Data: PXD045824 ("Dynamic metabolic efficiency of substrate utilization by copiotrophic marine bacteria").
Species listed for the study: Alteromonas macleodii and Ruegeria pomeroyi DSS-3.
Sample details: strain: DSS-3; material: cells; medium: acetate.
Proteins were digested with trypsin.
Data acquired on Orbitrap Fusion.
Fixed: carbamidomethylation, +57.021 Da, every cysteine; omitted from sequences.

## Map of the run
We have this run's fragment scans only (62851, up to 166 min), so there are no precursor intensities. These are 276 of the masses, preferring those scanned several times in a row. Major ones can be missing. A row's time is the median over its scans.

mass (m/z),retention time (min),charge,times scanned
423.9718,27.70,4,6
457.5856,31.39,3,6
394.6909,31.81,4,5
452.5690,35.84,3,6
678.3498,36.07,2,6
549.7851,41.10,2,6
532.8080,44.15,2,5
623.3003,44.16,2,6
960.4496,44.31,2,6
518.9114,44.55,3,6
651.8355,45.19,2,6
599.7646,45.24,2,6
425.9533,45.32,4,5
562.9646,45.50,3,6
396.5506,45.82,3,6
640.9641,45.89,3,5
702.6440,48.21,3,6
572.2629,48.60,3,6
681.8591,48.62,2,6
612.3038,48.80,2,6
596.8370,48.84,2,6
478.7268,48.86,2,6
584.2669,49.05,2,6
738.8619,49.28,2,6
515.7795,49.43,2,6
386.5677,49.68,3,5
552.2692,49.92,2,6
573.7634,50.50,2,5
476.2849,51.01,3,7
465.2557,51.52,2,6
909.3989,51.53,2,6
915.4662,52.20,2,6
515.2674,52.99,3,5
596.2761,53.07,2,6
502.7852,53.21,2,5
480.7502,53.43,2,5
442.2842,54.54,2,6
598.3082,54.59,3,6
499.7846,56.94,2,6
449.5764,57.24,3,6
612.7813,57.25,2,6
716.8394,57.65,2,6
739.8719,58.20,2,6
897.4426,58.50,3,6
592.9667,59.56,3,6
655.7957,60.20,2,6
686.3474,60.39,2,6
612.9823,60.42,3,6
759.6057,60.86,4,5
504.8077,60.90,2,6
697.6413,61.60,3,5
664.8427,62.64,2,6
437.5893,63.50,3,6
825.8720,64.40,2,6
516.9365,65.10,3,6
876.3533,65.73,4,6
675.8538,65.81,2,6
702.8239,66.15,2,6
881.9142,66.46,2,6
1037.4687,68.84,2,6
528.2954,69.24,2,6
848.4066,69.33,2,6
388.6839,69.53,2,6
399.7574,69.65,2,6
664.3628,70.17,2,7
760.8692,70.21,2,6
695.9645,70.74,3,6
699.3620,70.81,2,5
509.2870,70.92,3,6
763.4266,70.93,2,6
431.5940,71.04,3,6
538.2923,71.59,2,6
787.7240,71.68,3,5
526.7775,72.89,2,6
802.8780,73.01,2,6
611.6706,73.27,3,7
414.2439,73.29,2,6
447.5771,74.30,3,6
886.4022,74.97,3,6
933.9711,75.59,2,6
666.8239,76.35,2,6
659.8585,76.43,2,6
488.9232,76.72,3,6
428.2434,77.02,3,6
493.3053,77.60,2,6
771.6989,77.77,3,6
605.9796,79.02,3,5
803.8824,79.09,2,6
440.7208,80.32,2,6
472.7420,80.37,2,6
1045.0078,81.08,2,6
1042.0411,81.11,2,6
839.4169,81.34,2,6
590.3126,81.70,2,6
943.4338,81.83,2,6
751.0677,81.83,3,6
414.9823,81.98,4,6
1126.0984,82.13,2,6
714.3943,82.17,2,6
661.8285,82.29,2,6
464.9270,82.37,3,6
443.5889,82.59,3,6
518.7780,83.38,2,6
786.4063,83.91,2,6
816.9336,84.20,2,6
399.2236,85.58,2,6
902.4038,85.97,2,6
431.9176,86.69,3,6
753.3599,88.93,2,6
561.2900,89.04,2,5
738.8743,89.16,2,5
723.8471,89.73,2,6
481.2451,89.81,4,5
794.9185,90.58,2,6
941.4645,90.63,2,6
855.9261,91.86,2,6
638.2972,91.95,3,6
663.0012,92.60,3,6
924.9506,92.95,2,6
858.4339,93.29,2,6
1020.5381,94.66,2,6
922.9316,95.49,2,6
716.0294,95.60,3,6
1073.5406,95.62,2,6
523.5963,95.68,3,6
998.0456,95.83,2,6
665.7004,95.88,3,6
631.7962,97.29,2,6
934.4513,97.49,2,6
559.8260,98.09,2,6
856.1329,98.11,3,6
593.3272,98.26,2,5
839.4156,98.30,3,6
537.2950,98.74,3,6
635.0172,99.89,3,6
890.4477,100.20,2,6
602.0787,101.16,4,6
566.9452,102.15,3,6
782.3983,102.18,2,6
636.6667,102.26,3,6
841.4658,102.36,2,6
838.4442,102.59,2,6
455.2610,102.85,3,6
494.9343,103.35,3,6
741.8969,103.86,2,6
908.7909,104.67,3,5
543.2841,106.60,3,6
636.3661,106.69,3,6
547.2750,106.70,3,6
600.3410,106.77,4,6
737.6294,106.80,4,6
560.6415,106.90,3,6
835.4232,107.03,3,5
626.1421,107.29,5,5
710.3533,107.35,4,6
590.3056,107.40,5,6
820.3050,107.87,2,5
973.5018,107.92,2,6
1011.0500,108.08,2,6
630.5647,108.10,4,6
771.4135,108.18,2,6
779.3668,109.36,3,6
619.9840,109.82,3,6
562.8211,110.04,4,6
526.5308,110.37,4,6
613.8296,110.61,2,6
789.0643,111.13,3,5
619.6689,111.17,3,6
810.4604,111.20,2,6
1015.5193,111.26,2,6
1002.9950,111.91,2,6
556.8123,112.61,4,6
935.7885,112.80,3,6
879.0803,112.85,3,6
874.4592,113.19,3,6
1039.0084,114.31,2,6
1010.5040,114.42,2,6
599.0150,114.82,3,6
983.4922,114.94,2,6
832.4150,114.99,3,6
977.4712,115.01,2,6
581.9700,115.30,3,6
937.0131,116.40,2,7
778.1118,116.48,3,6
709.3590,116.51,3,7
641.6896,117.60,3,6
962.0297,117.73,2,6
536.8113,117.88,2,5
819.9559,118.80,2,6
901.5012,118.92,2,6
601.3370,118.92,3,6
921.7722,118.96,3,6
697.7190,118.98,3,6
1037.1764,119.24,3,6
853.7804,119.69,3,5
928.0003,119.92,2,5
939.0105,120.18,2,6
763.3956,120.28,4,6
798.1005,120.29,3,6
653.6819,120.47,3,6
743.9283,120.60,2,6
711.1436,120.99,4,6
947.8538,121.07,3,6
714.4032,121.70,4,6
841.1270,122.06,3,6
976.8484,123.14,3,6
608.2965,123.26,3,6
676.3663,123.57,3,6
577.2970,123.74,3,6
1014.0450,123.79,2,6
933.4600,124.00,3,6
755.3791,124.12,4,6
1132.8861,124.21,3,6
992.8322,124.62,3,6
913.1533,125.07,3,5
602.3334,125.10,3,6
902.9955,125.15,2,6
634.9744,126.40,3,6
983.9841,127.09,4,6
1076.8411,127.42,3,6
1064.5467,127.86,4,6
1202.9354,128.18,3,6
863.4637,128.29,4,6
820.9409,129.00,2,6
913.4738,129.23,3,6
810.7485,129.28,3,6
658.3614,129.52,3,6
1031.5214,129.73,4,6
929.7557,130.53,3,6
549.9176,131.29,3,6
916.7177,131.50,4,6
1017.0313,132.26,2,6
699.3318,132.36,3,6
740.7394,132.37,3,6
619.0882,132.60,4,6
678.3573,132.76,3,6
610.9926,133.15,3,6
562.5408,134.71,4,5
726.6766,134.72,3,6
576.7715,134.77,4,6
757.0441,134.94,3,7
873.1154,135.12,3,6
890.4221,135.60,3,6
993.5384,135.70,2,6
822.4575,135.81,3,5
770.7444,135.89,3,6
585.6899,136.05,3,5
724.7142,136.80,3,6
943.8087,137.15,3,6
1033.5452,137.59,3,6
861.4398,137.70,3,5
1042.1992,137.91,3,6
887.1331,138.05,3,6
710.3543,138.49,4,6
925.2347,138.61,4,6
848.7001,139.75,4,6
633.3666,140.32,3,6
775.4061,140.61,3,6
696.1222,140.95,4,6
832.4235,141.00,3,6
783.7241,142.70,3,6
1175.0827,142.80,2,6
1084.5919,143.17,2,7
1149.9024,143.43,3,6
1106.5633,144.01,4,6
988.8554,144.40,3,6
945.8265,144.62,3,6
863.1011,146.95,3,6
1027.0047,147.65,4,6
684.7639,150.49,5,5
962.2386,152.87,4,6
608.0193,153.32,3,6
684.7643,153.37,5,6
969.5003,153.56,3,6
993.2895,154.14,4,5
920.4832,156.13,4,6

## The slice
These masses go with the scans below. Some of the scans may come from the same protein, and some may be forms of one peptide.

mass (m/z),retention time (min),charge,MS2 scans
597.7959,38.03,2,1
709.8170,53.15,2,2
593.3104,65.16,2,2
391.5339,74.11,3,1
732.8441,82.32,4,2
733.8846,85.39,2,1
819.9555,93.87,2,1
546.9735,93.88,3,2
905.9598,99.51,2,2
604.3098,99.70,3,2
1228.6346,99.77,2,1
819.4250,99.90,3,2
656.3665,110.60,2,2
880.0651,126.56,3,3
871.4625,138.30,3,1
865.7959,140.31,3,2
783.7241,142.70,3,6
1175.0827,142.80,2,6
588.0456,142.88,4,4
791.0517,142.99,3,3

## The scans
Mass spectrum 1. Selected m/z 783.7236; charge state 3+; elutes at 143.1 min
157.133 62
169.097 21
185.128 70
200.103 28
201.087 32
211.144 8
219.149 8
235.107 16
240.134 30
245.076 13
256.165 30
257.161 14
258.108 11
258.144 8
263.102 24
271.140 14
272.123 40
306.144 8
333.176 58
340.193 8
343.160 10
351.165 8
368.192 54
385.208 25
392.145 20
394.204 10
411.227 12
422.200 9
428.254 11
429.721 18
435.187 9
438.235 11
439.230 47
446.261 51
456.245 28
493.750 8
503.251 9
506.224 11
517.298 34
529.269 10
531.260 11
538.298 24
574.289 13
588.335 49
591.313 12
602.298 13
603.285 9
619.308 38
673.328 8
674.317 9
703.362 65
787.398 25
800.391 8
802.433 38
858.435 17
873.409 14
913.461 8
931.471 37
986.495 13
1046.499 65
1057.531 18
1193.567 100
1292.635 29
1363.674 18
Peak assignments: y11 = 1193.567 | b2 = 185.128 | y7 = 703.362 | y10 = 1046.499 | a2 = 157.133 | y3 = 333.176 | int PAAQ = 368.192 | y4 = 446.261 | y6 = 588.335 | int PAAQA = 439.230 | int AEA = 272.123 | y8 = 802.433 | b6 = 619.308 | y9 = 931.471 | y5 = 517.298 | int AE = 201.087 | int PAA = 240.134 | b3 = 256.165 | y12 = 1292.635 | b5 = 456.245 | int AQ = 200.103 | b8 = 787.398 | b4 = 385.208 | int FD = 263.102 | int PAAQAV = 538.298 | int PA = 169.097 | int FDE = 392.145 | y13 = 1363.674 | b11 = 1057.531 | b9 = 858.435 | int AY = 235.107 | int AAQ = 271.140 | int DE = 245.076 | b10 = 986.495 | a6 = 591.313 | int DAA = 258.108 | y4-H2O = 428.254 | b5-H2O = 438.235 | int AEAY = 435.187 | y2-H2O = 258.144 | y13-H2O 2+ = 673.328 | y9-H2O = 913.461
Possible peptides:
  ALAEAYPAAQAVFDEVDAALGEK: 99%

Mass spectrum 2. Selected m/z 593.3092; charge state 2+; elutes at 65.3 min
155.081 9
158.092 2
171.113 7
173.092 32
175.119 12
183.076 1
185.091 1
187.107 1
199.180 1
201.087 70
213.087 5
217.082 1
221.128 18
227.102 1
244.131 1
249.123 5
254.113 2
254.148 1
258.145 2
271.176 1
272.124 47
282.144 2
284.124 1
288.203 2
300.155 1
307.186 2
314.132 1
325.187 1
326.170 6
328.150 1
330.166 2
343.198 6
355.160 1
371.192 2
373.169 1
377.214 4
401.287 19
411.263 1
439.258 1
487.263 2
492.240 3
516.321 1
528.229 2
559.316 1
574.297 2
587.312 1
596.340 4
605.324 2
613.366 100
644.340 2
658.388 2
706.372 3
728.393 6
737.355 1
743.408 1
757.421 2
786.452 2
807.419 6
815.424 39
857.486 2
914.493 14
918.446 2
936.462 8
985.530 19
Peak assignments: y5 = 613.366 | b2 = 201.087 | b3 = 272.124 | y7 = 815.424 | a2 = 173.092 | y9 = 985.530 | y3 = 401.287 | y8 = 914.493 | y1 = 175.119 | int AV = 171.113 | y6 = 728.393 | a4 = 343.198 | int PDL = 326.170 | int DP = 213.087 | y5-NH3 = 596.340 | y5 2+ = 307.186 | b4 = 371.192 | b3-H2O = 254.113 | y2 = 288.203 | int EAV-H2O = 282.144 | int AVS = 258.145 | y1-NH3 = 158.092 | int PDLI = 439.258 | y2-NH3 = 271.176 | int DP-CO = 185.091 | int VS = 187.107 | a3 = 244.131 | int AVSD = 373.169 | int EAV = 300.155 | b2-H2O = 183.076
Possible peptides:
  AEAVSDPDLIR: 99%
Probable co-eluting peptide: TFETTLDTTR/2 at m/z 592.79, with b2 = 249.123 | y3 = 377.214 | y4 = 492.240 | y5 = 605.324 | y6 = 706.372 | y7 = 807.419 | y8 = 936.462

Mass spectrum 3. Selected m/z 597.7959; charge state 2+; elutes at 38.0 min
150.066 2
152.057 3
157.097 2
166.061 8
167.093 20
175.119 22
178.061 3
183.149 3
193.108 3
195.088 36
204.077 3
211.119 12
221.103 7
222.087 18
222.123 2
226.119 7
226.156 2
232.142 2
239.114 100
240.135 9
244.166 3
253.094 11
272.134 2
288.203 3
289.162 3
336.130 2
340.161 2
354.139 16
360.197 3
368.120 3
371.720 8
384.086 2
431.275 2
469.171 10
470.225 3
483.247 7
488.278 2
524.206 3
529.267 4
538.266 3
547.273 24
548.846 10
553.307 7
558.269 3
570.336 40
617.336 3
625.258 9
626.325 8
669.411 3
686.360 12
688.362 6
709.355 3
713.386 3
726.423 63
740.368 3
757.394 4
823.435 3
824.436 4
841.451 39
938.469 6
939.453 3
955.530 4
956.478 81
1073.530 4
Peak assignments: b2 = 239.114 | y9 = 956.478 | y7 = 726.423 | y5 = 570.336 | y8 = 841.451 | y10 2+ = 547.273 | y1 = 175.119 | b3 = 354.139 | a2 = 211.119 | int HD = 253.094 | b4 = 469.171 | b6 = 625.258 | y5-NH3 = 553.307 | b2-H2O = 221.103 | y9-H2O = 938.469 | y8-NH3 = 824.436 | y3 = 360.197 | int HDN(deam) = 368.120 | y10-H2O 2+ = 538.266 | y2 = 289.162 | y9-NH3 2+ = 470.225 | y6 = 669.411 | y9-NH3 = 939.453 | int GV = 157.097 | b3-H2O = 336.130 | y2-NH3 = 272.134
Possible peptides:
  THDN(deam)GVPIANR: 99%

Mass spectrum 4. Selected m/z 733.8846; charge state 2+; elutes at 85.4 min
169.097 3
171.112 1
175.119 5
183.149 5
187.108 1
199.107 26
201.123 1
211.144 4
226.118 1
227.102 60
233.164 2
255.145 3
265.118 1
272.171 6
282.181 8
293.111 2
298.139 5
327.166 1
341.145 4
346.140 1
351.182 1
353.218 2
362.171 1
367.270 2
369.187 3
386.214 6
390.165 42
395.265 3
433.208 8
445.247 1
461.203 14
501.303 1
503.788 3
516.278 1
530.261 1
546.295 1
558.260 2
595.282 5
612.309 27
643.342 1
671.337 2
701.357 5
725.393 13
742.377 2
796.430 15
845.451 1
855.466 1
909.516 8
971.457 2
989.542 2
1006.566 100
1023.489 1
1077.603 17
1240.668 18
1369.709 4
Peak assignments: y9 = 1006.566 | b2 = 227.102 | b3 = 390.165 | y5 = 612.309 | a2 = 199.107 | y11 = 1240.668 | y10 = 1077.603 | y7 = 796.430 | b4 = 461.203 | y6 = 725.393 | int APL = 282.181 | y8 = 909.516 | a4 = 433.208 | y2 = 272.171 | y3 = 386.214 | y1 = 175.119 | int PL-CO = 183.149 | y5-NH3 = 595.282 | int PL = 211.144 | int PEN = 341.145 | y12 = 1369.709 | y2-NH3 = 255.145 | int PLAL = 395.265 | y9 2+ = 503.788 | y3-NH3 = 369.187 | int AP = 169.097 | y9-NH3 = 989.542 | int EY = 293.111 | b6 = 671.337 | b7 = 742.377 | b5 = 558.260 | int APLA = 353.218 | int EY-CO = 265.118 | a3 = 362.171 | b8 = 855.466 | a5 = 530.261 | a6 = 643.342 | int YAPL = 445.247
Possible peptides:
  PEYAPLALPENPR: 99%

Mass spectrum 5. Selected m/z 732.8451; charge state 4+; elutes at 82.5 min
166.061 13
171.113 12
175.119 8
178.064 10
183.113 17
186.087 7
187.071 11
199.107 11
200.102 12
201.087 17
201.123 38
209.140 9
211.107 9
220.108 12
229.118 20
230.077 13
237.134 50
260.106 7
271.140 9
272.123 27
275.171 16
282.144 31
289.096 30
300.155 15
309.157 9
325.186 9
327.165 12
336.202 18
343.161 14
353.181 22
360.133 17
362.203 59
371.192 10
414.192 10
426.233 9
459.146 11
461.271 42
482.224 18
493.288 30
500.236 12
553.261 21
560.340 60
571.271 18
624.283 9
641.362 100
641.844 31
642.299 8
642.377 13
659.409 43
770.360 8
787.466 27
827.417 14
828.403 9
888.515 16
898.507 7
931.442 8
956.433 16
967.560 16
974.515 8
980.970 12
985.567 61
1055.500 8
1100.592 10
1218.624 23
Peak assignments: y10 = 985.567 | y6 = 560.340 | y4 = 362.203 | y7 = 659.409 | y5 = 461.271 | a2 = 201.123 | b3-H2O = 282.144 | int CQ = 289.096 | y10 2+ = 493.288 | int AAE = 272.123 | y8 = 787.466 | b4-H2O = 353.181 | b6-H2O = 553.261 | b2 = 229.118 | b6 = 571.271 | b5-H2O = 482.224 | int CQA = 360.133 | int AE = 201.087 | b10 = 956.433 | y9 = 888.515 | y3 = 275.171 | y10-H2O = 967.560 | b3 = 300.155 | int AAEA = 343.161 | y7-NH3 = 642.377 | int ND = 230.077 | int AQ = 200.102 | int VA = 171.113 | int PTQ = 327.165 | b5 = 500.236 | int PT = 199.107 | int NDND = 459.146 | int GE = 187.071 | b4 = 371.192 | y11 = 1100.592 | int AAQ = 271.140 | int PTQ-H2O = 309.157 | int PTQV = 426.233 | b2-H2O = 211.107 | b8 = 770.360 | b11 = 1055.500 | int QG = 186.087 | int VC = 260.106
Possible peptides:
  EVAAEAAQGEVCQAANDNDPTQVVVSGAK: 99%

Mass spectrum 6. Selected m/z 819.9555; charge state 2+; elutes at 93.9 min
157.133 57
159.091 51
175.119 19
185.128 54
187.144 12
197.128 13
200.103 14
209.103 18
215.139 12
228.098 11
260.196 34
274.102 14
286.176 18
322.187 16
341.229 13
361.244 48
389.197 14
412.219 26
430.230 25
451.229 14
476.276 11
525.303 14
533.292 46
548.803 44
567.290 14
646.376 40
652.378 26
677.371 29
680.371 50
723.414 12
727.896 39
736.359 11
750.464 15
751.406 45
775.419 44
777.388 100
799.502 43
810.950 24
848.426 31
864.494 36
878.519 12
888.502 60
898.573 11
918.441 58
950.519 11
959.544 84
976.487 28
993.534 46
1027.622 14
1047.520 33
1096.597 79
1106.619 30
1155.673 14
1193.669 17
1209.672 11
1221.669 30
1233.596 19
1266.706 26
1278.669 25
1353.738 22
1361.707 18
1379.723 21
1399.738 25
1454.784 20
Peak assignments: y9 = 959.544 | y10 = 1096.597 | y8 = 888.502 | a2 = 157.133 | b2 = 185.128 | b7 = 680.371 | y3 = 361.244 | b10 = 993.534 | y5 = 533.292 | b8 = 751.406 | y10 2+ = 548.803 | y7 = 775.419 | y6 = 646.376 | y14 2+ = 727.896 | b9 = 864.494 | y2 = 260.196 | b11 = 1106.619 | y13 2+ = 677.371 | a7 = 652.378 | y12 = 1266.706 | b5-H2O = 412.219 | b5 = 430.230 | b13 = 1278.669 | prec-H2O 2+ = 810.950 | y13 = 1353.738 | b14 = 1379.723 | y14 = 1454.784 | b3 = 286.176 | b14-H2O = 1361.707 | int HA = 209.103 | int GDT = 274.102 | int HAIE = 451.229 | b6-H2O = 525.303 | int LT-H2O = 197.128 | a8 = 723.414 | int LT = 215.139 | int LT-CO = 187.144 | y11 = 1209.672 | y4 = 476.276
Possible peptides:
  ALTSGLHAIEIGDTLK: 99%
Probable co-eluting peptide: AIRLPAQQANSAWAQAPGTEAFR/3 at m/z 818.76, with y1 = 175.119 | y2 = 322.187 | b3 = 341.229 | b7 = 750.464 | y7 = 777.388 | y8 = 848.426 | b8 = 878.519 | y9 = 976.487 | y10 = 1047.520 | b12 = 1221.669 | y11 = 1233.596

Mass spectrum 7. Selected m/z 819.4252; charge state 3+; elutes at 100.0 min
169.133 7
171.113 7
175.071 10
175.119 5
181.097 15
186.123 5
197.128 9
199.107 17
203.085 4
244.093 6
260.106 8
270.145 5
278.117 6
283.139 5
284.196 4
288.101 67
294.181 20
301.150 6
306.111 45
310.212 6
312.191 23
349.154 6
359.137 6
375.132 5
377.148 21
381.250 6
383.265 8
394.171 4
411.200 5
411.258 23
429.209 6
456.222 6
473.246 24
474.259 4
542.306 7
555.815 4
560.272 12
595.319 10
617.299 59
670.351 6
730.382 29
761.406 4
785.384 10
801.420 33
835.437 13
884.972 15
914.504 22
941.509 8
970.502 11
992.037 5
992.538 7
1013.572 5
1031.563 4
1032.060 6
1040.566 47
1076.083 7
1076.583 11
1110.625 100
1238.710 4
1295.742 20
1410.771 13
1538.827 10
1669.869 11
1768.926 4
Peak assignments: y12 = 1110.625 | b3-H2O = 288.101 | y7 = 617.299 | y21 2+ = 1040.566 | b3 = 306.111 | y9 = 801.420 | y8 = 730.382 | y5 = 473.246 | int PTI = 312.191 | int PTIV = 411.258 | y10 = 914.504 | b4 = 377.148 | int PTI-H2O = 294.181 | y14 = 1295.742 | int PT = 199.107 | y18 2+ = 884.972 | int PT-H2O = 181.097 | y15 = 1410.771 | y17 2+ = 835.437 | y17 = 1669.869 | y22 2+ M+1 = 1076.583 | y16 = 1538.827 | b2 = 175.071 | int PV = 197.128 | y19 2+ = 941.509 | int MQ = 260.106 | y22 2+ = 1076.083 | y20 2+ M+1 = 992.538 | int PV-CO = 169.133 | int IG = 171.113 | y5-NH3 = 456.222 | int PVLA = 381.250 | int PVL = 310.212 | int DGK = 301.150 | int QD = 244.093 | y21-H2O 2+ M+1 = 1032.060 | a4 = 349.154 | b4-H2O = 359.137 | a3 = 278.117 | int QDGK = 429.209 | int MQD = 375.132 | y20 2+ = 992.037 | y1 = 175.119 | int APT = 270.145 | y11 = 1013.572 | int GK = 186.123 | int MA = 203.085 | y13 = 1238.710 | y21-H2O 2+ = 1031.563 | y16-NH3 2+ = 761.406 | y12 2+ = 555.815 | int VLA = 284.196 | y18 = 1768.926
Possible peptides:
  SSMAPTIVMQDGKPVLAIGSPGGSR: 99%

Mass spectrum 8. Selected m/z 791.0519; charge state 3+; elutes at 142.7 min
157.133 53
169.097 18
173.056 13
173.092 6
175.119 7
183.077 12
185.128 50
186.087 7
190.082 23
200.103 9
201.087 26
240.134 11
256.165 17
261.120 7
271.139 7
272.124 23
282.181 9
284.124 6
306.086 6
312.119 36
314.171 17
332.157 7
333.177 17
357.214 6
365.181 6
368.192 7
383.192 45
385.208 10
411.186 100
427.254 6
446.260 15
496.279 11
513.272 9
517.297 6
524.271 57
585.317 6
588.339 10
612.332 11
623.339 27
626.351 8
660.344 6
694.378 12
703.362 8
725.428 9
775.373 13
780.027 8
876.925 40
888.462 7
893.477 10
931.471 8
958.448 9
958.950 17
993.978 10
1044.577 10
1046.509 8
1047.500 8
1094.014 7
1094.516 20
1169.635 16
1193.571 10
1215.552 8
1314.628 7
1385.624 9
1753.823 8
Against scan 1, the neutral mass is about 21.98 Da heavier. Recurring here: scan 1's b3, b4, y3, y4, y5, y6, y7 and y9. Shifted by that mass: scan 1's y11 to 1215.552, y12 to 1314.628.
Peak assignments: a2 = 157.133 | b2 = 185.128 | y17 2+ = 876.925 | int AEA = 272.124 | y18 2+ M+1 = 958.950 | b3 = 256.165 | y3 = 333.177 | int LAE = 314.171 | y4 = 446.260 | int PAA = 240.134 | y19 2+ = 993.978 | b4 = 385.208 | y6 = 588.339 | y18 2+ = 958.448 | y9 = 931.471 | y11 = 1215.552 | y7 = 703.362 | y21 2+ = 1094.014 | int PAAQ = 368.192 | int AAQ = 271.139 | y12 = 1314.628 | a4 = 357.214 | y5 = 517.297
Possible peptides:
  ALAEAYPAAQAVFDEVDAALGEK, carrying a sodium ion in place of a proton (+21.982 Da) at an undetermined site: 90%

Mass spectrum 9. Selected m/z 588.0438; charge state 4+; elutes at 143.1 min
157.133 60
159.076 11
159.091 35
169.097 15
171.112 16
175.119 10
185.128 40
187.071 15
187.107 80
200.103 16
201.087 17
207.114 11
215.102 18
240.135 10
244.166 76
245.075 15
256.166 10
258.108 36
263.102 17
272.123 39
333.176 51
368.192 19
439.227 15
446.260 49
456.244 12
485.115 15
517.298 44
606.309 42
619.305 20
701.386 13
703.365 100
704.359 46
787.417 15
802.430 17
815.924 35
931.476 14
The same neutral mass as scan 1, in a different charge state and at about the same time. Recurring here: scan 1's b5, b6, y3, y4, y5, y7, y8 and y9.
Peak assignments: y7 = 703.365 | a2 = 157.133 | y3 = 333.176 | y4 = 446.260 | y5 = 517.298 | b2 = 185.128 | int AEA = 272.123 | int DAA = 258.108 | b6 = 619.305 | int PAAQ = 368.192 | y8 = 802.430 | int PAAQA = 439.227 | y9 = 931.476 | b5 = 456.244 | b3 = 256.166 | int PAA = 240.135
Possible peptides:
  ALAEAYPAAQAVFDEVDAALGEK: 90%

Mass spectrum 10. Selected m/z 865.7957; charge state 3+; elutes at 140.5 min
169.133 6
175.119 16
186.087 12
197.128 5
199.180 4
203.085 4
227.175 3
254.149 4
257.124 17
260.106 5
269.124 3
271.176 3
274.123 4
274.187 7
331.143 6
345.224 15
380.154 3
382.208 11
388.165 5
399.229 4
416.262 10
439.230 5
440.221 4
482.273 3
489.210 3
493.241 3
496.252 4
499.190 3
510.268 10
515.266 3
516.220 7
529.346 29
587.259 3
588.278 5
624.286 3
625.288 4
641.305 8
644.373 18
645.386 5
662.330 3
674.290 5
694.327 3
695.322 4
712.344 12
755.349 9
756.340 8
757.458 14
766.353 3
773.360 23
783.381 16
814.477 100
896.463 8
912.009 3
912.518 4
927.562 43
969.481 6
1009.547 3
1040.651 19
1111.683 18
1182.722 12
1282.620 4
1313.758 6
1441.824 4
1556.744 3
Peak assignments: y8 = 814.477 | y9 = 927.562 | y5 = 529.346 | b8 = 773.360 | y10 = 1040.651 | y6 = 644.373 | y11 = 1111.683 | b3 = 257.124 | y1 = 175.119 | y3 = 345.224 | y7 = 757.458 | b2 = 186.087 | y12 = 1182.722 | int PVGQ = 382.208 | int PVGQGA = 510.268 | y4 = 416.262 | b8-H2O = 755.349 | b8-NH3 = 756.340 | y2 = 274.187 | b5 = 516.220 | y13 = 1313.758 | b10 = 969.481 | int VP-CO = 169.133 | int QAM = 331.143 | b7 = 674.290 | int VP = 197.128 | b4 = 388.165 | int PVGQG = 439.230 | int MQ = 260.106 | b14 = 1282.620 | int AM = 203.085 | int AMA = 274.123 | y19 2+ M+1 = 912.518 | y15 = 1441.824 | int PVG = 254.149 | int IL-CO = 199.180 | y19 2+ = 912.009 | int IL = 227.175
Possible peptides:
  GQAMQSAVPVGQGAMAAILGLDLAAVR: 99%

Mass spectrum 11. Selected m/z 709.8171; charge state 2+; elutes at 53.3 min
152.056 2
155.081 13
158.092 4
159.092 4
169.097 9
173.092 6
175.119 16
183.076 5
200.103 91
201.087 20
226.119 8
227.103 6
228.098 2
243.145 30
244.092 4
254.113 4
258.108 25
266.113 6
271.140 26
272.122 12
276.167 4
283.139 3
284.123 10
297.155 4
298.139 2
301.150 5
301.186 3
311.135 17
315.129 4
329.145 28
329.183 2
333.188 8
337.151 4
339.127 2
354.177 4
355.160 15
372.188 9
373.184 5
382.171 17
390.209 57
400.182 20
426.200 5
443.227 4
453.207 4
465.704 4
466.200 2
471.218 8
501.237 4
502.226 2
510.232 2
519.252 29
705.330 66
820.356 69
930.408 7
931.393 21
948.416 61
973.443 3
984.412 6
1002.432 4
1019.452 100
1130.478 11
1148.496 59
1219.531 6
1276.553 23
Peak assignments: y9 = 1019.452 | b3 = 200.103 | y7 = 820.356 | y6 = 705.330 | y8 = 948.416 | y10 = 1148.496 | y4 = 390.209 | a4 = 243.145 | y5 = 519.252 | int EAQ = 329.145 | b4 = 271.140 | int GAE = 258.108 | y12 = 1276.553 | y8-NH3 = 931.393 | b5 = 400.182 | int AE = 201.087 | int EAQ-H2O = 311.135 | b5-H2O = 382.171 | y1 = 175.119 | int AEA = 272.122 | y10-H2O = 1130.478 | a5 = 372.188 | b6 = 471.218 | y3 = 333.188 | y8-H2O = 930.408 | int AE-CO = 173.092 | y11 = 1219.531 | y4-NH3 = 373.184 | int AE-H2O = 183.076 | y9-NH3 = 1002.432 | imm. W = 159.092 | int AQD = 315.129 | y8-H2O 2+ = 465.704 | y2 = 276.167 | y5-H2O = 501.237 | y1-NH3 = 158.092 | a6 = 443.227 | b6-H2O = 453.207 | int QD = 244.092 | int AEA-H2O = 254.113 | y8-NH3 2+ = 466.200 | y5-NH3 = 502.226 | y9 2+ = 510.232
Possible peptides:
  AAGAEAQDWEGGTR: 99%

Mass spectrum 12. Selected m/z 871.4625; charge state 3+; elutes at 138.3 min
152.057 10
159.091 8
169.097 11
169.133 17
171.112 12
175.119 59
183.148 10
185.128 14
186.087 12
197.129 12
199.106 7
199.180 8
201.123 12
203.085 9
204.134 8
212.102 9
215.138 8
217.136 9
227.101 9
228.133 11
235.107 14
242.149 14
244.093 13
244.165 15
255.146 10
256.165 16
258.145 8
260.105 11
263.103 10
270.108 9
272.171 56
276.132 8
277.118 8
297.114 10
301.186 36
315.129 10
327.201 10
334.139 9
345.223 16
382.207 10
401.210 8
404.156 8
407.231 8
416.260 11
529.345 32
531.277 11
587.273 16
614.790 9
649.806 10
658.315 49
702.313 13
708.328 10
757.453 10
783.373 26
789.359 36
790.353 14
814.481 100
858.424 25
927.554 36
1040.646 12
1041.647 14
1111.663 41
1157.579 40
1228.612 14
Peak assignments: y8 = 814.481 | y1 = 175.119 | y11 = 1111.663 | y9 = 927.554 | b8 = 789.359 | y5 = 529.345 | y3 = 345.223 | int AAI = 256.165 | int AAV = 242.149 | y10 M+1 = 1041.647 | b2 = 186.087 | y10 = 1040.646 | int GAM = 260.105 | y4 = 416.260 | int PVGQ = 382.207 | y7 = 757.453 | b4 = 404.156 | int SAV = 258.145
Possible peptides:
  GQAM(ox)QSAVPVGQGAMAAILGLDLAAVR with an M+1 precursor: 90%

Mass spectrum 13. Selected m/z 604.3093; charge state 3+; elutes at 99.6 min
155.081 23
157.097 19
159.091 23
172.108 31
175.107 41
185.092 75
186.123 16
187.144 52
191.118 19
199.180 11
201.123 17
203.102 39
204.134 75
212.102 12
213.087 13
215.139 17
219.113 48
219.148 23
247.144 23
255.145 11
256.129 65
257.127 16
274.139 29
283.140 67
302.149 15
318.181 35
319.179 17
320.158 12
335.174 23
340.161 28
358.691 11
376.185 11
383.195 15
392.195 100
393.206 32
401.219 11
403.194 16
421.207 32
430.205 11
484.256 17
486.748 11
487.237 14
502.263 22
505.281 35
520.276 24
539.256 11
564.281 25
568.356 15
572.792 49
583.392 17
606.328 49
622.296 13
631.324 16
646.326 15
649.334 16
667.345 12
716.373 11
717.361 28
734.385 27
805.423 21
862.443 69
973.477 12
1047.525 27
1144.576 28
Peak assignments: y4 = 392.195 | y2 = 204.134 | b2-H2O = 185.092 | y9 = 862.443 | int PGQ = 283.140 | b3-H2O = 256.129 | int TI-CO = 187.144 | y6 = 606.328 | y12 2+ = 572.792 | int AF = 219.113 | a2 = 175.107 | b2 = 203.102 | y5 = 505.281 | int AFV = 318.181 | b4 = 421.207 | b3 = 274.139 | y12 = 1144.576 | y7-NH3 = 717.361 | int PGQG = 340.161 | y11 = 1047.525 | y7 = 734.385 | y12-NH3 2+ = 564.281 | b5 = 520.276 | y3 = 335.174 | int FV = 247.144 | int PG = 155.081 | int FV-CO = 219.148 | b5-H2O = 502.263 | y8 = 805.423 | int AF-CO = 191.118 | int TI = 215.139 | b4-H2O = 403.194 | b6-H2O = 649.334 | y2-H2O = 186.123 | y13 2+ = 646.326 | int FPG = 302.149 | y10-NH3 2+ = 487.237 | int TAF = 320.158 | y10-NH3 = 973.477 | b6 = 667.345 | y7-H2O 2+ = 358.691 | int PGQGAQ = 539.256 | y10-H2O 2+ = 486.748 | int VFPG = 401.219 | int FPGQ = 430.205 | y7-H2O = 716.373
Possible peptides:
  TTAFVFPGQGAQTIGMGK: 99%

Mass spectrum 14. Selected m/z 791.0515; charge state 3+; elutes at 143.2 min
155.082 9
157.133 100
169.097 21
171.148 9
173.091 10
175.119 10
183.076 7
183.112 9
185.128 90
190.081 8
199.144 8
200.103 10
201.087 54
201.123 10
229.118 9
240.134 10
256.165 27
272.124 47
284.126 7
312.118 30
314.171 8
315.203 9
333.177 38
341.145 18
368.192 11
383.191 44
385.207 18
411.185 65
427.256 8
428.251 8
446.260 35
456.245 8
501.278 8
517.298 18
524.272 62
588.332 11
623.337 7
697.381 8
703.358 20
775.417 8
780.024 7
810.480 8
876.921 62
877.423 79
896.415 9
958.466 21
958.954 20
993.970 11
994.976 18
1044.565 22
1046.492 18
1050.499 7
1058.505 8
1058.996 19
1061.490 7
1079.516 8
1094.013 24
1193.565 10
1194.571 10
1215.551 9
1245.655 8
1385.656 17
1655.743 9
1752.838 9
Same neutral mass and time as scan 8, whose y5, y6, y7, y11, y17 2+, y18 2+, y19 2+ and y21 2+ recur. So it is probably the same peptide, though this scan can't settle it alone.
Peak assignments: none made
Possible peptides: no peptide assigned

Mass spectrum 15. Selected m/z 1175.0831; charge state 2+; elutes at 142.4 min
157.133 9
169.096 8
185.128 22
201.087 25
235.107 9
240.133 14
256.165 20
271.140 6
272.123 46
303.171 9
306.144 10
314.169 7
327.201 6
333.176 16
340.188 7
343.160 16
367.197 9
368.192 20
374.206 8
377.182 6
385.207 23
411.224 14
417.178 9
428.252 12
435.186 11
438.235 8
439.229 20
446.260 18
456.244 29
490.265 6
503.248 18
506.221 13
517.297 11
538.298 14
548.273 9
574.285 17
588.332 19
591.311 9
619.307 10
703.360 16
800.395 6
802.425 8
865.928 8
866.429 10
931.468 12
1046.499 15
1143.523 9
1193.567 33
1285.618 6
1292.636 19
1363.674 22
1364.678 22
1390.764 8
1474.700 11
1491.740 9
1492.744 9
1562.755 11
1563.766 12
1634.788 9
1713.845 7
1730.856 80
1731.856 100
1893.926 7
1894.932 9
The same neutral mass as scan 1, at another charge. The peaks in common include scan 1's y6, y7, y8, y9, y10, y11, y12 and y13.
Peak assignments: y17 M+1 = 1731.856 | y17 = 1730.856 | int AEA = 272.123 | y11 = 1193.567 | b5 = 456.244 | int AE = 201.087 | b4 = 385.207 | b2 = 185.128 | y13 M+1 = 1364.678 | y13 = 1363.674 | int PAAQA = 439.229 | b3 = 256.165 | int PAAQ = 368.192 | y12 = 1292.636 | y6 = 588.332 | y4 = 446.260 | y7 = 703.360 | y3 = 333.176 | y10 = 1046.499 | int PAAQAV = 538.298 | int PAA = 240.133 | y15 M+1 = 1563.766 | y9 = 931.468 | y4-H2O = 428.252 | int AEAY = 435.186 | y5 = 517.297 | y15 = 1562.755 | y14-NH3 = 1474.700 | y17 2+ M+1 = 866.429 | b6 = 619.307 | a2 = 157.133 | b4-H2O = 367.197 | y14 M+1 = 1492.744 | y18 M+1 = 1894.932 | a6 = 591.311 | y14 = 1491.740 | int AY = 235.107 | y17 2+ = 865.928 | int PA = 169.096 | b5-H2O = 438.235 | y8 = 802.425 | y18 = 1893.926 | int LAE = 314.169 | int AAQ = 271.140
Possible peptides:
  ALAEAYPAAQAVFDEVDAALGEK: 99%

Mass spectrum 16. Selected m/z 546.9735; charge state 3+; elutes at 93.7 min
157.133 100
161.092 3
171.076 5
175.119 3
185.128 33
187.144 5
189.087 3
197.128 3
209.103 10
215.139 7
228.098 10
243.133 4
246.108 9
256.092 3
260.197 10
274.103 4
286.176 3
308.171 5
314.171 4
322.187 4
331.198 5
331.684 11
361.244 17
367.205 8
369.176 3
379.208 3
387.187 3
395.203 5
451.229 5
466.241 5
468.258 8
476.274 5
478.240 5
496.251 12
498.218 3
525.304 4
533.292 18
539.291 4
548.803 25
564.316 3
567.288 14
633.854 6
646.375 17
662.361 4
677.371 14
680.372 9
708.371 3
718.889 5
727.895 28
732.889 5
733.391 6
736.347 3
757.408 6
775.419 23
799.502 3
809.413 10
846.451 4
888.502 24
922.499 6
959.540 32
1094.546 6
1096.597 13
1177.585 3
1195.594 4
Same neutral mass as scan 6, in a different charge state and at about the same time. The peaks in common include that scan's y6, y7, y8, y9, y10, y10 2+, y13 2+ and y14 2+.
Peak assignments: a2 = 157.133 | b2 = 185.128 | y9 = 959.540 | y14 2+ = 727.895 | y10 2+ = 548.803 | y8 = 888.502 | y7 = 775.419 | y5 = 533.292 | y6 = 646.375 | y3 = 361.244 | y13 2+ = 677.371 | y10 = 1096.597 | b7-H2O 2+ = 331.684 | y2 = 260.197 | int TSG-H2O = 228.098 | int HA = 209.103 | b7 = 680.372 | int TSG = 246.108 | b8-H2O 2+ = 367.205 | int LT = 215.139 | y7-H2O = 757.408 | y12 2+ = 633.854 | y14-H2O 2+ = 718.889 | int LT-CO = 187.144 | int SGLH = 395.203 | y4 = 476.274 | int GLH = 308.171 | int HAIE = 451.229 | int TS-H2O = 171.076 | b7-H2O = 662.361 | int GDT = 274.103 | b6-H2O = 525.304 | int LHA = 322.187 | int IE = 243.133 | int AIE = 314.171 | int GDT-H2O = 256.092 | y7-H2O 2+ = 379.208 | b3 = 286.176 | int TS = 189.087 | int TS-CO = 161.092 | int LT-H2O = 197.128 | int IGDT = 387.187
Possible peptides:
  ALTSGLHAIEIGDTLK: 99%

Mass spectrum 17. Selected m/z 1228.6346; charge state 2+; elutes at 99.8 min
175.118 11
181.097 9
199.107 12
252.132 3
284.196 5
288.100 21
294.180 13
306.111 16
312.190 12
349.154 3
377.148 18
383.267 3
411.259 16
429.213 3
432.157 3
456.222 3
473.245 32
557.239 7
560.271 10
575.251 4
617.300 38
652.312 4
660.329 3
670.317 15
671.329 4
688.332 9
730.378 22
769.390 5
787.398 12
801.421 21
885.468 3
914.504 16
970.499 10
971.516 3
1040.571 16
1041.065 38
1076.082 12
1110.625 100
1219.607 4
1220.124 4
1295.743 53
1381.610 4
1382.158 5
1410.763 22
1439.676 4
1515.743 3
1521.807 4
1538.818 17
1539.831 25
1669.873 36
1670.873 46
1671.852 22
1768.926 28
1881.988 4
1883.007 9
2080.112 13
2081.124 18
The same neutral mass as scan 7, in a different charge state and at about the same time. Recurring here: scan 7's y12, y14, y15, y16, y17, y18, y21 2+ and y22 2+.
Peak assignments: y12 = 1110.625 | y14 = 1295.743 | y17 M+1 = 1670.873 | y7 = 617.300 | y21 2+ M+1 = 1041.065 | y17 = 1669.873 | y5 = 473.245 | y18 = 1768.926 | y16 M+1 = 1539.831 | y8 = 730.378 | y15 = 1410.763 | b3-H2O = 288.100 | y9 = 801.421 | b4 = 377.148 | y21 M+1 = 2081.124 | y16 = 1538.818 | b3 = 306.111 | y10 = 914.504 | int PTIV = 411.259 | y21 2+ = 1040.571 | b7-H2O = 670.317 | int PTI-H2O = 294.180 | y21 = 2080.112 | y22 2+ = 1076.082 | b8 = 787.398 | int PT = 199.107 | int PTI = 312.190 | y1 = 175.118 | y6 = 560.271 | int PT-H2O = 181.097 | b7 = 688.332 | b6-H2O = 557.239 | b8-H2O = 769.390 | int VLA = 284.196 | y16-NH3 = 1521.807 | prec-NH3 2+ = 1220.124 | b6 = 575.251 | prec-H2O 2+ = 1219.607 | y19 = 1881.988 | a4 = 349.154 | y5-NH3 = 456.222 | int MQDG = 432.157
Possible peptides:
  SSMAPTIVMQDGKPVLAIGSPGGSR: 99%

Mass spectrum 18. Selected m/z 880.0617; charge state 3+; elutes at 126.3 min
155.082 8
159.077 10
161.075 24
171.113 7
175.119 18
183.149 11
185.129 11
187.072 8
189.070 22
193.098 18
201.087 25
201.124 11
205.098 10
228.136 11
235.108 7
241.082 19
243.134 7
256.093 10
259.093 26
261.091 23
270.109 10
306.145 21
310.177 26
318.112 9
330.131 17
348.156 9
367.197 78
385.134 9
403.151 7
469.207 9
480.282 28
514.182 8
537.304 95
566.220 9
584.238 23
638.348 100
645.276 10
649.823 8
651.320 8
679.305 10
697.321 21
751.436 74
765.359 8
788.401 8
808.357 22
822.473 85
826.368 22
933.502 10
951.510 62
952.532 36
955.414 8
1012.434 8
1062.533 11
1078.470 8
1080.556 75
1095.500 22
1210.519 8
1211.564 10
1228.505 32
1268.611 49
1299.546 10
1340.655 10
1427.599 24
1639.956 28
Peak assignments: y6 = 638.348 | y5 = 537.304 | y8 = 822.473 | y3 = 367.197 | y10 = 1080.556 | y7 = 751.436 | y9 = 951.510 | y12 = 1268.611 | b11 = 1228.505 | y4 = 480.282 | int EE = 259.093 | y2 = 310.177 | int EA = 201.087 | int GM-CO = 161.075 | b14 = 1427.599 | b5 = 584.238 | int ME = 261.091 | b7-H2O = 808.357 | b7 = 826.368 | int GM = 189.070 | b6 = 697.321 | b3 = 306.145 | int EE-H2O = 241.082 | int EEA = 330.131 | y10-H2O = 1062.533 | int GLG = 228.136 | int AL = 185.129 | y9-H2O = 933.502 | b6-H2O = 679.305 | int GT = 159.077 | b2 = 205.098 | b12 = 1299.546 | b4 = 469.207 | b5-H2O = 566.220 | int GME = 318.112 | b9 = 1012.434 | b8 = 955.414 | int EG = 187.072 | int GL = 171.113 | int LE = 243.134
Possible peptides:
  FGTYDLEEGTDAAGMEEALTGLGYK: 90%

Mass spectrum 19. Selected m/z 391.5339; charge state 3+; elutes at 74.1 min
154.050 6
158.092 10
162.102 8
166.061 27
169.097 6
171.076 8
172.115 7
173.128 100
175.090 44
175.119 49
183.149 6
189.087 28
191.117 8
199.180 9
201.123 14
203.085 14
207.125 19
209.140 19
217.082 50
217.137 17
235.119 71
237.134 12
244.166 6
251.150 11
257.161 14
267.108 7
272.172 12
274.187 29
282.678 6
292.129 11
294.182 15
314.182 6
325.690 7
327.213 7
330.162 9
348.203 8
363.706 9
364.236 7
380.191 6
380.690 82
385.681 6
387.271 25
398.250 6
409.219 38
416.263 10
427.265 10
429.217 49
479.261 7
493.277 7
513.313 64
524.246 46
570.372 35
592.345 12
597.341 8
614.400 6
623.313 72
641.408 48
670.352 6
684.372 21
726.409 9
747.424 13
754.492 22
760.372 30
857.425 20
Peak assignments: y6 2+ = 380.690 | y5 = 623.313 | y7 2+ = 429.217 | y1 = 175.119 | y4 = 524.246 | a2 = 175.090 | y3 = 409.219 | y6 = 760.372 | y7 = 857.425 | b2 = 203.085 | y1-NH3 = 158.092 | int LPH = 348.203
Possible peptides:
  AMLPHVDSFR: 99%
Probable co-eluting peptide: KGQLENLLVR/3 at m/z 390.57, with y2 = 274.187 | b3 = 314.182 | y3 = 387.271 | b4 = 427.265 | y5 = 614.400 | b6 = 670.352

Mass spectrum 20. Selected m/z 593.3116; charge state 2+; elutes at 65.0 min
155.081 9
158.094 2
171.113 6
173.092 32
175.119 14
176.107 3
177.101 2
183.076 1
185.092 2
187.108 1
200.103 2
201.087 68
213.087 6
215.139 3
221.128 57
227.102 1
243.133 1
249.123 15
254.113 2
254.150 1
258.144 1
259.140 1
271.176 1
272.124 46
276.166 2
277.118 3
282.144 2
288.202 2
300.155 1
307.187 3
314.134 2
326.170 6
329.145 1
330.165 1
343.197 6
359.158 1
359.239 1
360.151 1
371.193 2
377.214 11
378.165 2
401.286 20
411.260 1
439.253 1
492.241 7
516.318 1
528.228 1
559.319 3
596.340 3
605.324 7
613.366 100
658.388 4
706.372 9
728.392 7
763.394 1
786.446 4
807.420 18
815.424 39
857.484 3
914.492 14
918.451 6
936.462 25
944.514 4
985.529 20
Same precursor as scan 2 and at about the same time. Shared peaks include that scan's y2, y3, y5, y5 2+, y6, y7, y8 and y9.
Peak assignments: y5 = 613.366 | b2 = 201.087 | b3 = 272.124 | y7 = 815.424 | a2 = 173.092 | y3 = 401.286 | y9 = 985.529 | y8 = 914.492 | y1 = 175.119 | y6 = 728.392 | int AV = 171.113 | a4 = 343.197 | int PDL = 326.170 | int DP = 213.087 | y5-NH3 = 596.340 | y5 2+ = 307.187 | int DP-CO = 185.092 | y1-NH3 = 158.094 | b4 = 371.193 | b3-H2O = 254.113 | y2 = 288.202 | int EAV-H2O = 282.144 | int AVS = 258.144 | int EAV = 300.155 | int PDLI = 439.253 | int VS = 187.108 | y2-NH3 = 271.176 | b2-H2O = 183.076 | y4 = 516.318
Possible peptides:
  AEAVSDPDLIR: 90%
Probable co-eluting peptide: TFETTLDTTR/2 at m/z 592.79, with b2 = 249.123 | y2 = 276.166 | y3 = 377.214 | b3 = 378.165 | y4 = 492.241 | y5 = 605.324 | y6 = 706.372 | y7 = 807.420 | y8 = 936.462

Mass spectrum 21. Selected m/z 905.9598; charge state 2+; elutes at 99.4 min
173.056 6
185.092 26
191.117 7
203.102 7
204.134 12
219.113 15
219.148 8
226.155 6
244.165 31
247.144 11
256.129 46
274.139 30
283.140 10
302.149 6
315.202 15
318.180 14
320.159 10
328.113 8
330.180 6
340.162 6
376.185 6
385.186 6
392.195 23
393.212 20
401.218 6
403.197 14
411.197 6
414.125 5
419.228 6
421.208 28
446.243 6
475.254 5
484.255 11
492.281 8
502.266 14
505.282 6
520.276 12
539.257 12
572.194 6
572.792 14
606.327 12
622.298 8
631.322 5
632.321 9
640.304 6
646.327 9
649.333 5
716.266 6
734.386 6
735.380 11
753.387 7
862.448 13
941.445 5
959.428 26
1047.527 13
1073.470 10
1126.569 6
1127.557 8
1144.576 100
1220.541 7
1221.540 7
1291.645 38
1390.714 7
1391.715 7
The same neutral mass as scan 13, at another charge and at about the same time. The peaks in common include scan 13's y5, y6, y7, y9, y11, y12, y12 2+ and y13 2+.
Peak assignments: y12 = 1144.576 | b3-H2O = 256.129 | y13 = 1291.645 | b3 = 274.139 | b4 = 421.208 | b2-H2O = 185.092 | y4 = 392.195 | a4 = 393.212 | int AF = 219.113 | y12 2+ = 572.792 | b4-H2O = 403.197 | b5-H2O = 502.266 | int AFV = 318.180 | y9 = 862.448 | y11 = 1047.527 | y2 = 204.134 | int PGQGAQ = 539.257 | y6 = 606.327 | b5 = 520.276 | int FV = 247.144 | int TAF = 320.159 | int PGQ = 283.140 | y13 2+ = 646.327 | int FV-CO = 219.148 | y12-NH3 = 1127.557 | a5 = 492.281 | y14 M+1 = 1391.715 | b2 = 203.102 | int AF-CO = 191.117 | y14 = 1390.714 | int VFPG = 401.218 | y5 = 505.282 | y7 = 734.386 | int TAFV = 419.228 | int QGAQ = 385.186 | int PGQG = 340.162 | int FPG = 302.149 | y12-H2O = 1126.569 | int PGQGA = 411.197 | b6-H2O = 649.333
Possible peptides:
  TTAFVFPGQGAQTIGMGK: 99%
Probable co-eluting peptide: GDGSDGTFNPDDWMAPK/2 at m/z 905.37, with b2 = 173.056 | y2 = 244.165 | y3 = 315.202 | y4 = 446.243 | y5 = 632.321 | y8 = 959.428 | y9 = 1073.470 | y10 = 1220.541

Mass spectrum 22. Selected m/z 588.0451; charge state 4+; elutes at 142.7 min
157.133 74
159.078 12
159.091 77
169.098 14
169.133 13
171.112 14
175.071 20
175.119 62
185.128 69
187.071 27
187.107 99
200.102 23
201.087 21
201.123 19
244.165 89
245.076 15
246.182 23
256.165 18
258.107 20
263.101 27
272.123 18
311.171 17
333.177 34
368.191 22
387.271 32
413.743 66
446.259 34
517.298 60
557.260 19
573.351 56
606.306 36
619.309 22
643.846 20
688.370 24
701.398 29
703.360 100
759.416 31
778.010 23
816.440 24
Same neutral mass as scan 15, at another charge and at about the same time. Shared peaks include scan 15's b2, b3, b6, y3, y4, y5 and y7.
Peak assignments: y7 = 703.360 | a2 = 157.133 | b2 = 185.128 | y5 = 517.298 | y4 = 446.259 | y3 = 333.177 | b6 = 619.309 | int PAAQ = 368.191 | int DAA = 258.107 | int AEA = 272.123 | b3 = 256.165
Possible peptides:
  ALAEAYPAAQAVFDEVDAALGEK: 90%

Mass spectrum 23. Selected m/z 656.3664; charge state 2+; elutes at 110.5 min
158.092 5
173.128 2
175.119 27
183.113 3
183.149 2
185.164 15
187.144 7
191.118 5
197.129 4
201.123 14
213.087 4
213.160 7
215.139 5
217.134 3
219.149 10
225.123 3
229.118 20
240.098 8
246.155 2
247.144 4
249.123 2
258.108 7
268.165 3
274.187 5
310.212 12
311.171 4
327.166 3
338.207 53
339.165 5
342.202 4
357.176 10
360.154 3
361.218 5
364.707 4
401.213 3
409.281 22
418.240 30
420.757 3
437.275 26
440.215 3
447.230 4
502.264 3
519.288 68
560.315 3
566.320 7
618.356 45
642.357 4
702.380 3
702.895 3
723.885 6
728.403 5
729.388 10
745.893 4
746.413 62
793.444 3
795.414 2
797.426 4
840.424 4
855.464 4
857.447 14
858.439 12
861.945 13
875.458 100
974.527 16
Peak assignments: y8 = 875.458 | y5 = 519.288 | y7 = 746.413 | b3 = 338.207 | y6 = 618.356 | y4 = 418.240 | y1 = 175.119 | b4 = 437.275 | a4 = 409.281 | int VE = 229.118 | y9 = 974.527 | int LV-CO = 185.164 | y8-H2O = 857.447 | int VT = 201.123 | a3 = 310.212 | y7-NH3 = 729.388 | int VEQ = 357.176 | int EQ-H2O = 240.098 | int LV = 213.160 | int EQ = 258.108 | b5 = 566.320 | int VEQ-H2O = 339.165 | y7-H2O = 728.403 | y2 = 274.187 | y3 = 361.218 | y1-NH3 = 158.092 | int LVE = 342.202 | y7-H2O 2+ = 364.707 | a2 = 197.129 | b7 = 793.444 | b2 = 225.123 | int VT-H2O = 183.113 | y4-NH3 = 401.213 | y5-NH3 = 502.264 | int VT-CO = 173.128
Possible peptides:
  (pyro)-QLLVEQVTGSVR: 99%

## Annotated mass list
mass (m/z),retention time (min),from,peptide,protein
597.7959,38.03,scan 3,THDN(deam)GVPIANR,ggt
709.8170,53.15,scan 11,AAGAEAQDWEGGTR,VWA domain containing CoxE-like family protein (Q5LQ52)
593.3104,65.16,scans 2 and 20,AEAVSDPDLIR,fabD
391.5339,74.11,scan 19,AMLPHVDSFR,VWA domain containing CoxE-like family protein (Q5LQ52)
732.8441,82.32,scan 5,EVAAEAAQGEVCQAANDNDPTQVVVSGAK,fabD
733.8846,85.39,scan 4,PEYAPLALPENPR,VWA domain containing CoxE-like family protein (Q5LQ52)
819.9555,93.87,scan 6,ALTSGLHAIEIGDTLK,ggt
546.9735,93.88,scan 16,ALTSGLHAIEIGDTLK,ggt
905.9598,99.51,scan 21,TTAFVFPGQGAQTIGMGK,fabD
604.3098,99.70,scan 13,TTAFVFPGQGAQTIGMGK,fabD
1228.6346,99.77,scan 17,SSMAPTIVMQDGKPVLAIGSPGGSR,ggt
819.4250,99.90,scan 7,SSMAPTIVMQDGKPVLAIGSPGGSR,ggt
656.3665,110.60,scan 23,(pyro)-QLLVEQVTGSVR,fabD
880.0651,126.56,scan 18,FGTYDLEEGTDAAGMEEALTGLGYK,ggt
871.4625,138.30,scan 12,GQAM(ox)QSAVPVGQGAMAAILGLDLAAVR with an M+1 precursor,fabD
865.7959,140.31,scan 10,GQAMQSAVPVGQGAMAAILGLDLAAVR,fabD
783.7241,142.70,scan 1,ALAEAYPAAQAVFDEVDAALGEK,fabD
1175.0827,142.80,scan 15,ALAEAYPAAQAVFDEVDAALGEK,fabD
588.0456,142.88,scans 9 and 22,ALAEAYPAAQAVFDEVDAALGEK,fabD
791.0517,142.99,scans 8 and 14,"ALAEAYPAAQAVFDEVDAALGEK plus a sodium ion in place of a proton (+21.982 Da), site not determined",fabD

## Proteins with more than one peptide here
- Scans 1, 2, 5, 8, 9, 10, 12, 13, 15, 20, 21, 22 and 23: 6 peptides of Malonyl CoA-acyl carrier protein transacylase (fabD, Q5LR55). These scans cover residues 2-42, 119-174 and 235-257 of its 312 residues.
- Scans 3, 6, 7, 16, 17 and 18: 4 peptides of Glutathione hydrolase proenzyme (ggt, Q5LVR7). These scans cover residues 464-474, 483-507, 539-563 and 568-583 of its 597 residues.
- Scans 4, 11 and 19: 3 peptides of VWA domain containing CoxE-like family protein (SPO2644, Q5LQ52). These scans cover residues 2-14, 292-305 and 378-387 of its 420 residues.